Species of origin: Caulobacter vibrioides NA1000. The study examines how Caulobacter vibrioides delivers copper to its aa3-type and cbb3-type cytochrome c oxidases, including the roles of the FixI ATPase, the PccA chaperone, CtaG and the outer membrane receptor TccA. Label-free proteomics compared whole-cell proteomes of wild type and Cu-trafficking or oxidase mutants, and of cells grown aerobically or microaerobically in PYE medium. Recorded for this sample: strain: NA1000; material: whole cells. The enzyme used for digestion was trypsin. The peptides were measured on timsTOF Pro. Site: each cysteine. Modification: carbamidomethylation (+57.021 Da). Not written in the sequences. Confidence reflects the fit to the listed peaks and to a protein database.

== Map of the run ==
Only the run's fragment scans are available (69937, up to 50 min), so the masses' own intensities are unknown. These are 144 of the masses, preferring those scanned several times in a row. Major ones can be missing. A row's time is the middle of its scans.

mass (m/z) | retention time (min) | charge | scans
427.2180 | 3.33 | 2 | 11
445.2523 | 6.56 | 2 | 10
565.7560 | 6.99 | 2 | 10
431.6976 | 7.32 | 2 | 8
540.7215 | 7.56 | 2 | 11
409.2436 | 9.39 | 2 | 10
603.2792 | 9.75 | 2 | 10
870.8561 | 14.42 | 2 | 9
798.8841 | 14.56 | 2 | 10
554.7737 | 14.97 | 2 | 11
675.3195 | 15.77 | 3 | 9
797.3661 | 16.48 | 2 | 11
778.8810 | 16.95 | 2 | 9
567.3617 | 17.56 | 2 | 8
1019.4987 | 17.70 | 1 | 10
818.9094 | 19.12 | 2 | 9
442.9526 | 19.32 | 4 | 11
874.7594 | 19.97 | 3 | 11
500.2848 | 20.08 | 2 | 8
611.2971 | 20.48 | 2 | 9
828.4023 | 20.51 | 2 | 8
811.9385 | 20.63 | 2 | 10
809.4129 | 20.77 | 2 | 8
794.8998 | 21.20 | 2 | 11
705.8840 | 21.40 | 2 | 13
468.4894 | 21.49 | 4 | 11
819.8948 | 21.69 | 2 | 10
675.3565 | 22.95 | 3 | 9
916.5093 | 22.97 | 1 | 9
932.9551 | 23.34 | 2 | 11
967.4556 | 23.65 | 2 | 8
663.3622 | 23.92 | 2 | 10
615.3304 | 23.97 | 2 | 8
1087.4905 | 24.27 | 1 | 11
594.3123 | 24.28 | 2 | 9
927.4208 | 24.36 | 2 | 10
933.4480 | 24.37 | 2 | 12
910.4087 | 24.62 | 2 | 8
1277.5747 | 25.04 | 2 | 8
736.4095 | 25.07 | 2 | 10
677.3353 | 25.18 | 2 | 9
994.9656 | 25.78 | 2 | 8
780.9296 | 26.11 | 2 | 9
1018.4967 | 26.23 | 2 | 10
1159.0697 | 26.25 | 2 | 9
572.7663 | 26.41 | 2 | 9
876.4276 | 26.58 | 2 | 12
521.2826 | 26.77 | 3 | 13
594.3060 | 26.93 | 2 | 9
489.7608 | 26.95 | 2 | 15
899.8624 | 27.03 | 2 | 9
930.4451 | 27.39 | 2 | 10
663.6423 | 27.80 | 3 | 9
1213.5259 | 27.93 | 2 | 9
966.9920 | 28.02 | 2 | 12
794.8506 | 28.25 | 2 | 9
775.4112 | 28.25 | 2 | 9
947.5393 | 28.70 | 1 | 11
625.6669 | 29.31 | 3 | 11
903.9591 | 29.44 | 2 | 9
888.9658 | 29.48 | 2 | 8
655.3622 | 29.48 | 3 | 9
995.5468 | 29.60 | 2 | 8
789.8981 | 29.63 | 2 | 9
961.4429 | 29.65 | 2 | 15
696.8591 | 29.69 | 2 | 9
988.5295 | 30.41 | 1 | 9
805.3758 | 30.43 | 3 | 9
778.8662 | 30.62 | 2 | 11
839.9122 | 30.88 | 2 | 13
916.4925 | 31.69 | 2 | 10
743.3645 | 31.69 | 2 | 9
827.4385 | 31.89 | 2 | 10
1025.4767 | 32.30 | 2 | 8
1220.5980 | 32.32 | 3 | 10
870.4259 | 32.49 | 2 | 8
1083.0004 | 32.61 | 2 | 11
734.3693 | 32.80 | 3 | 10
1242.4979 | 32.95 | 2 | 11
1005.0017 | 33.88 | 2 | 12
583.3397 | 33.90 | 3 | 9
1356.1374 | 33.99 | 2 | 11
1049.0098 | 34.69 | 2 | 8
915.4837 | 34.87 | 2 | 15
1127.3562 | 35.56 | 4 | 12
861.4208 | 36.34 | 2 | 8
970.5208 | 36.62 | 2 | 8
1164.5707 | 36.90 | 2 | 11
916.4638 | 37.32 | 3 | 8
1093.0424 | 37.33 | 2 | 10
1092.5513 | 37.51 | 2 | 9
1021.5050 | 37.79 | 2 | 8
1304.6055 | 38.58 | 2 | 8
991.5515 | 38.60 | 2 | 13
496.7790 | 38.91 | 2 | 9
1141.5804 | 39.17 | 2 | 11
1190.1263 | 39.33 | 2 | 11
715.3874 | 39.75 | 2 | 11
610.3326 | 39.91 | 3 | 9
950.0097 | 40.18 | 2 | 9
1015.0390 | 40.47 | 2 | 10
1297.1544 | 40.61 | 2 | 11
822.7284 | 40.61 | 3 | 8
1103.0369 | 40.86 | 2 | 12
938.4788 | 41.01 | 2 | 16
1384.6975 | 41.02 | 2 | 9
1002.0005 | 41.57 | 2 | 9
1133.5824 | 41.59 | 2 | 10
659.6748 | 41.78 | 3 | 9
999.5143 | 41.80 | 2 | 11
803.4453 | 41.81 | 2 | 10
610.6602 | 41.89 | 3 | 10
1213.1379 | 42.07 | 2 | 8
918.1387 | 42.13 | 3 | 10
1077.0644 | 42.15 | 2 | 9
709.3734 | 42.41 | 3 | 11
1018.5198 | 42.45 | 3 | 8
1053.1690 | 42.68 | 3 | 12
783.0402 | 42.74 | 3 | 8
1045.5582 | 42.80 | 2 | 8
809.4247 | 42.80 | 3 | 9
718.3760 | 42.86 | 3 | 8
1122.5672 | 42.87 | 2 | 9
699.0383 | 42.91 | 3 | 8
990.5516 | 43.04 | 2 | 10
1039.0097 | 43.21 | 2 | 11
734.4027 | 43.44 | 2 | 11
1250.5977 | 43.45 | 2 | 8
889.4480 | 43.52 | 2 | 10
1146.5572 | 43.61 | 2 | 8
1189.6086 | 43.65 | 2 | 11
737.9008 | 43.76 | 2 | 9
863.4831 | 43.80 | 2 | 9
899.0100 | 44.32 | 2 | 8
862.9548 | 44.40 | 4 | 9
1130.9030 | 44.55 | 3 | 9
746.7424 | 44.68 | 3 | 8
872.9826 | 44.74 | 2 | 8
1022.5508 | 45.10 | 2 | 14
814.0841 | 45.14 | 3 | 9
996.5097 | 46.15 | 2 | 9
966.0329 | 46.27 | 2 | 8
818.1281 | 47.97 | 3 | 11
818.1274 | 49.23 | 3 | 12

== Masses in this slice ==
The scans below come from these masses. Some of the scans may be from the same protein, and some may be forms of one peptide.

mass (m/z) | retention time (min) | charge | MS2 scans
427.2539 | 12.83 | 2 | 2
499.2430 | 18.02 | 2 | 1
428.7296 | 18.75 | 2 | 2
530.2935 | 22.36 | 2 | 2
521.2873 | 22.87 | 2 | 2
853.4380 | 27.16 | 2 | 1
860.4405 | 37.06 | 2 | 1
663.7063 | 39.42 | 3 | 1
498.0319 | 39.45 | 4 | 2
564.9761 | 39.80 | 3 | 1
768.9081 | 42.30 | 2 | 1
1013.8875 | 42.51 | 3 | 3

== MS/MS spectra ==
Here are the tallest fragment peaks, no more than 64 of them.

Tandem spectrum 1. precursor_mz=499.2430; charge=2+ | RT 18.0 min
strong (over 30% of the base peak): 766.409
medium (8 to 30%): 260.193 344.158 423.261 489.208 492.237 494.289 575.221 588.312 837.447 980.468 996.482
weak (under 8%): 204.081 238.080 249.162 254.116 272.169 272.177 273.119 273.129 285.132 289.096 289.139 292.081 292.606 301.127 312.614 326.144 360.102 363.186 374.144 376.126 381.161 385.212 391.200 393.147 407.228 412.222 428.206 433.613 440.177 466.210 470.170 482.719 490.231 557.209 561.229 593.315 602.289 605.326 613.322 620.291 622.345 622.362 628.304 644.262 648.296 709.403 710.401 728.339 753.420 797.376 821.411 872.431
Top candidate: CAGSQAYLK
Probability correct: 99%
Fragment matches: 204.08 is a2 | 260.19 is y2 | 273.12 is int GSQ | 289.10 is b3 | 344.16 is int AGSQ | 376.13 is b4 | 423.26 is y3 | 490.23 is prec-H2O 2+ | 494.29 is y4 | 557.21 is b6-H2O | 575.22 is b6 | 605.33 is y5-NH3 | 622.36 is y5 | 766.41 is y7 | 837.45 is y8

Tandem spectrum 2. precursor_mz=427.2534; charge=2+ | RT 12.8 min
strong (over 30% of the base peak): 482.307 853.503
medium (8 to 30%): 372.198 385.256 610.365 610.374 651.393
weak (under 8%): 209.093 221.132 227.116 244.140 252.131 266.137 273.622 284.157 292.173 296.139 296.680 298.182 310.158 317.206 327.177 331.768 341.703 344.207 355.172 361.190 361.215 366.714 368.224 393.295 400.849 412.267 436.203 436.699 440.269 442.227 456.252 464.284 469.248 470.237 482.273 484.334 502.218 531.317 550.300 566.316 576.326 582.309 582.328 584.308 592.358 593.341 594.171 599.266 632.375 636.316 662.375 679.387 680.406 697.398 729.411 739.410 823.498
Top candidate: SRQPPIR
Probability correct: 99%
Fragment matches: 227.12 is b2-NH3 | 244.14 is b2 | 344.21 is a3 | 355.17 is b3-NH3 | 368.22 is y3-NH3 | 372.20 is b3 | 385.26 is y3 | 469.25 is b4 | 482.31 is y4 | 593.34 is y5-NH3 | 610.37 is y5 | 651.39 is a6 | 679.39 is b6 | 853.50 is prec

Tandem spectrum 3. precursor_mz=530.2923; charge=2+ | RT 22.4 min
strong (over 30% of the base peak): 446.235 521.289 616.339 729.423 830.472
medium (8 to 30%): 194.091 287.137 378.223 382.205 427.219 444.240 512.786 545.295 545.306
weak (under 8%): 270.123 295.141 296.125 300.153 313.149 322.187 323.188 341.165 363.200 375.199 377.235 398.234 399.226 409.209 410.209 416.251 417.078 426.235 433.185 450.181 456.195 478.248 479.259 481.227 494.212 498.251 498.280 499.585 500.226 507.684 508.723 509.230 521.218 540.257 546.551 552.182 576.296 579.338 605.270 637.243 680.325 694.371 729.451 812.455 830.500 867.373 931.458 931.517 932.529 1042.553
Top candidate: QTTIAVAAER
Probability correct: 99%
Fragment matches: 287.14 is y2-NH3 | 313.15 is b3-H2O | 375.20 is y3 | 416.25 is a4 | 426.24 is b4-H2O | 427.22 is b4-NH3 | 444.24 is b4 | 446.24 is y4 | 498.25 is b5-NH3 | 521.29 is prec-H2O 2+ | 545.31 is y5 | 616.34 is y6 | 729.42 is y7 | 812.46 is y8-H2O | 830.47 is y8 | 931.52 is y9

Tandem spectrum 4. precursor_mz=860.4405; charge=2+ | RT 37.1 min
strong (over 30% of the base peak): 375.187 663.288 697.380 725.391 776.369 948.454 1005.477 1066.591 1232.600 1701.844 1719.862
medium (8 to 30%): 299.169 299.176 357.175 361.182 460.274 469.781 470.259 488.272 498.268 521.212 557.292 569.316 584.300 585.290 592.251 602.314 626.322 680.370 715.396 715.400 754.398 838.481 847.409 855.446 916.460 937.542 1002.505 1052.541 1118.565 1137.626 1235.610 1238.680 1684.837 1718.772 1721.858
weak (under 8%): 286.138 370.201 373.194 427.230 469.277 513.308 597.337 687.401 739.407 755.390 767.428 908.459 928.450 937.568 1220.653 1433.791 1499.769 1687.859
Top candidate: TTTAINLGTALAACGER
Probability correct: 99%
Fragment matches: 286.14 is b3-H2O | 299.17 is int AIN | 357.18 is b4-H2O | 361.18 is y3 | 375.19 is b4 | 460.27 is a5 | 470.26 is b5-H2O | 488.27 is b5 | 521.21 is y4 | 584.30 is b6-H2O | 585.29 is b6-NH3 | 592.25 is y5 | 602.31 is b6 | 663.29 is y6 | 687.40 is a7 | 715.40 is b7 | 755.39 is b8-NH3 | 776.37 is y7 | 847.41 is y8 | 948.45 is y9 | 1005.48 is y10 | 1118.57 is y11 | 1232.60 is y12 | 1499.77 is y15-H2O | 1719.86 is prec

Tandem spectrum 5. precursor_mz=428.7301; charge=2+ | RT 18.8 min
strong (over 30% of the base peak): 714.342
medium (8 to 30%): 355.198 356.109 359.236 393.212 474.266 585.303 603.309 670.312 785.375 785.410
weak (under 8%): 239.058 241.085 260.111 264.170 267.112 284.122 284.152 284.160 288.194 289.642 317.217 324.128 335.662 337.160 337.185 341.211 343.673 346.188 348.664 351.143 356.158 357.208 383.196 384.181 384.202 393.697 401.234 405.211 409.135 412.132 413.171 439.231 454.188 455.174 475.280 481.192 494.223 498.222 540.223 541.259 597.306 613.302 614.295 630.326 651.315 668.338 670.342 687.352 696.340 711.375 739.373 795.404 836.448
Top candidate: no confident match

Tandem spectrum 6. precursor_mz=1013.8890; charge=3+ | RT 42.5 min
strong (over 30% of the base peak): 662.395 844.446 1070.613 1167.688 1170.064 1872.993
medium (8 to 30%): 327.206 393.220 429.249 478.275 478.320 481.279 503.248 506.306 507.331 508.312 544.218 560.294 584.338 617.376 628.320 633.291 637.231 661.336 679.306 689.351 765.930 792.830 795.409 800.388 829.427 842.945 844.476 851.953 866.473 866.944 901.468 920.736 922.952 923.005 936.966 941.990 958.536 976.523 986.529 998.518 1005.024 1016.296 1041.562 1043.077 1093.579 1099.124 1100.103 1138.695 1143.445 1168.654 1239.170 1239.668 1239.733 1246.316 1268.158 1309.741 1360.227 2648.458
Top candidate: IAHALGVPAGASKDEIEAAAPLIPIVTSGDR
Probability correct: 90%
Fragment matches: 393.22 is b4 | 506.31 is b5 | 584.34 is y11 2+ | 662.40 is b7 | 765.93 is b16 2+ | 844.45 is y8 | 901.47 is b19 2+ | 958.54 is b11 | 976.52 is b21-H2O 2+ | 1041.56 is y20 2+ | 1070.61 is y10 | 1167.69 is y11 | 1239.17 is y25 2+ | 1239.67 is y25 2+ iso1 | 1309.74 is y13 | 1872.99 is b20

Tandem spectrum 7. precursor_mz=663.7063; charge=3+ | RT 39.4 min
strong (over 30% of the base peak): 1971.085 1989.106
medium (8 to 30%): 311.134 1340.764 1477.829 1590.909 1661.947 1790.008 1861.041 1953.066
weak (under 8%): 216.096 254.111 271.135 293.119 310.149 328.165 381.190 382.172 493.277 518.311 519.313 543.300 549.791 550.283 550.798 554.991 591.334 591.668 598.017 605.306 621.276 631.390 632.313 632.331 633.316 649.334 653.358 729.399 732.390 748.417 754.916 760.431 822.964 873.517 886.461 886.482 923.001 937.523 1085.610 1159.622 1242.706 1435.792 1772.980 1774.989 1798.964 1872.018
Top candidate: QAQALHVRPDLEIVMLR
Probability correct: 99%
Fragment matches: 310.15 is b3-H2O | 311.13 is b3-NH3 | 328.17 is b3 | 381.19 is b4-H2O | 382.17 is b4-NH3 | 518.31 is y4 | 543.30 is y9 2+ | 549.79 is b10-H2O 2+ | 550.28 is b10-NH3 2+ | 631.39 is y5 | 632.31 is b6-NH3 | 649.33 is b6 | 748.42 is b7 | 760.43 is y6 | 822.96 is y14-NH3 2+ | 873.52 is y7 | 1085.61 is y9 | 1340.76 is y11 | 1477.83 is y12 | 1590.91 is y13 | 1661.95 is y14 | 1772.98 is y15-NH3 | 1790.01 is y15 | 1861.04 is y16 | 1989.11 is prec

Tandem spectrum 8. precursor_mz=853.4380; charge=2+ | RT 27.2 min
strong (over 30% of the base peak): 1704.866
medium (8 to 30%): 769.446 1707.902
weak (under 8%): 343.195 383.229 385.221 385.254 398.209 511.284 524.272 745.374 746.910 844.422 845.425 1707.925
Top candidate: unassigned

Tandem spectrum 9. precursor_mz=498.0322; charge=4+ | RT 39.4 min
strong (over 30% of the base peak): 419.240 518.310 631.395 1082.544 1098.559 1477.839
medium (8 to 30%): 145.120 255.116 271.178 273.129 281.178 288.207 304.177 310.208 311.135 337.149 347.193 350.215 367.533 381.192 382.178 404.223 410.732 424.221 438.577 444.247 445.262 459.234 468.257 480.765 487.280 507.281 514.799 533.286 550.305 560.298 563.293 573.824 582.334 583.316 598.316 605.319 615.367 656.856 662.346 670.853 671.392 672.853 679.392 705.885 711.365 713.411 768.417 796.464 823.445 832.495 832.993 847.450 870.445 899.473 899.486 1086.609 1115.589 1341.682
Same neutral mass as scan 7, in a different charge state and at about the same time. The peaks in common include scan 7's y4, y5 and y12.
Top candidate: QAQALHVRPDLEIVMLR
Probability correct: 90%
Fragment matches: 271.18 is y2-NH3 | 288.21 is y2 | 311.14 is b3-NH3 | 350.22 is int LHV | 381.19 is b4-H2O | 382.18 is b4-NH3 | 419.24 is y3 | 444.25 is b8-NH3 2+ | 468.26 is int VRPD | 518.31 is y4 | 631.40 is y5 | 670.85 is b12-H2O 2+ | 899.49 is b16-NH3 2+ | 1098.56 is b10-H2O | 1341.68 is b12-NH3 | 1477.84 is y12

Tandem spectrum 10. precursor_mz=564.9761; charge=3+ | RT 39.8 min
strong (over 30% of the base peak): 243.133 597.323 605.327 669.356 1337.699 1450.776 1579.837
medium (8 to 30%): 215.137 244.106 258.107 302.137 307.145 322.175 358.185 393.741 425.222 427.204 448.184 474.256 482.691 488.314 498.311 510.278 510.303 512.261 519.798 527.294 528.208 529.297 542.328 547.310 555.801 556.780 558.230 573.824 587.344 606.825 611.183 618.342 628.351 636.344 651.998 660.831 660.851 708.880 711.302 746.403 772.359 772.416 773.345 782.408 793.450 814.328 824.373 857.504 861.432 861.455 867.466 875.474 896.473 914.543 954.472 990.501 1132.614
Top candidate: LEIQGVVLTMYDRR
Probability correct: 90%
Fragment matches: 215.14 is a2 | 243.13 is b2 | 605.33 is y10 2+ | 660.83 is y11-NH3 2+ | 669.36 is y11 2+ | 824.37 is y6-NH3 | 954.47 is y7 | 1337.70 is y11 | 1450.78 is y12 | 1579.84 is y13

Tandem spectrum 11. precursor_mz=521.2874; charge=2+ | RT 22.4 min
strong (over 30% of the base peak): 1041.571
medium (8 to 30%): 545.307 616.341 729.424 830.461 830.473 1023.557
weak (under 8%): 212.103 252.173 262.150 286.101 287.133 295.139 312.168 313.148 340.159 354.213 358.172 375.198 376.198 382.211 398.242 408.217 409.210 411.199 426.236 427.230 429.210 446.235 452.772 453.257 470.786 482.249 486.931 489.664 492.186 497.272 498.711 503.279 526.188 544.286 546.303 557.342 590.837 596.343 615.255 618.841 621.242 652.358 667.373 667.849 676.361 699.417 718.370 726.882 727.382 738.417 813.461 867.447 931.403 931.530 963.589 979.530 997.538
Against scan 3, this peptide measures about 18.01 Da lighter. The peaks in common include scan 3's y3, y4, y5, y6, y7 and y8. Shifted by that mass: that scan's b4 to 426.24.
Top candidate: QT(-18.01)TIAVAAER
Probability correct: 80%
Fragment matches: 212.10 is b2 | 287.13 is y2-NH3 | 295.14 is b3-H2O | 313.15 is b3 | 358.17 is y3-NH3 | 375.20 is y3 | 398.24 is a4 | 408.22 is b4-H2O | 409.21 is b4-NH3 | 426.24 is b4 | 429.21 is y4-NH3 | 446.24 is y4 | 497.27 is b5 | 545.31 is y5 | 596.34 is b6 | 616.34 is y6 | 667.37 is b7 | 729.42 is y7 | 738.42 is b8 | 813.46 is y8-NH3 | 830.47 is y8 | 867.45 is b9 | 1041.57 is prec

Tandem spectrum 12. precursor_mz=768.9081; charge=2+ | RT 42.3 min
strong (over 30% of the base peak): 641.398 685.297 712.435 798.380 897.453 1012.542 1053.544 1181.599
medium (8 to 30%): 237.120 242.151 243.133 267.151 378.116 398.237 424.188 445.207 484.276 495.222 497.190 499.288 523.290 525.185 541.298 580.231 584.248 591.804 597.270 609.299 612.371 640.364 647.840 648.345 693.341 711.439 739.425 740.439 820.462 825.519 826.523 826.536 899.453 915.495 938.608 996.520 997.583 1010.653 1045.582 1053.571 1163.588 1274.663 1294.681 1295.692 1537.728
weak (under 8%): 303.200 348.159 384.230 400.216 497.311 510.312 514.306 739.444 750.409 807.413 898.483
Against scan 10, the neutral mass is about 156.10 Da lighter. Shared peaks include scan 10's b2. Shifted by that mass: that scan's y7 to 798.38 (y6 here), y11 to 1181.60 (y10 here), y12 to 1294.68 (y11 here).
Top candidate: LEIQGVVLTMYDR
Probability correct: 99%
Fragment matches: 242.15 is int IQ | 243.13 is b2 | 398.24 is int IQGV | 484.28 is b4 | 523.29 is b5-H2O | 541.30 is b5 | 584.25 is y4 | 612.37 is a6 | 640.36 is b6 | 647.84 is y11 2+ | 685.30 is y5 | 711.44 is a7 | 739.44 is b7 | 798.38 is y6 | 897.45 is y7 | 996.52 is y8 | 1053.54 is y9 | 1163.59 is y10-H2O | 1181.60 is y10 | 1294.68 is y11 | 1295.69 is y11 iso1
Probably mixed in: TFNYALLAPQIVGK, charge 2, m/z 767.93; its peaks: 303.20 is y3 | 597.27 is b5 | 641.40 is y6 | 712.44 is y7 | 825.52 is y8 | 938.61 is y9

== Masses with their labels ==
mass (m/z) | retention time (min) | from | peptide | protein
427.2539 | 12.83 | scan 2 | SRQPPIR | hemC
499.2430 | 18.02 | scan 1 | CAGSQAYLK | parA
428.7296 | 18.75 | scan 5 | not assigned | -
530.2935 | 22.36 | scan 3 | QTTIAVAAER | hemC
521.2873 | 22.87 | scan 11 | QT(-18.01)TIAVAAER (uncertain) | hemC, if the peptide is right
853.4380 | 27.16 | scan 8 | not assigned | -
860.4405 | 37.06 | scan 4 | TTTAINLGTALAACGER | parA
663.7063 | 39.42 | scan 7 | QAQALHVRPDLEIVMLR | hemC
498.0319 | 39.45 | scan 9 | QAQALHVRPDLEIVMLR | hemC
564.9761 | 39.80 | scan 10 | LEIQGVVLTMYDRR | parA
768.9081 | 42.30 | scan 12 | LEIQGVVLTMYDR | parA
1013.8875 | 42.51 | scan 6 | IAHALGVPAGASKDEIEAAAPLIPIVTSGDR | hemC

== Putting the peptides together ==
- Scans 1, 4, 10 and 12: 4 peptides of Chromosome partitioning protein ParA (parA, B8GW31). These scans cover residues 21-37, 182-195 and 242-250 of its 267 residues.
- Scans 2, 3, 6, 7 and 9: 4 peptides of Porphobilinogen deaminase (hemC, B8GXG1). These scans cover residues 2-8, 28-58, 144-160 and 233-242 of its 322 residues. Scan 11 may belong here too.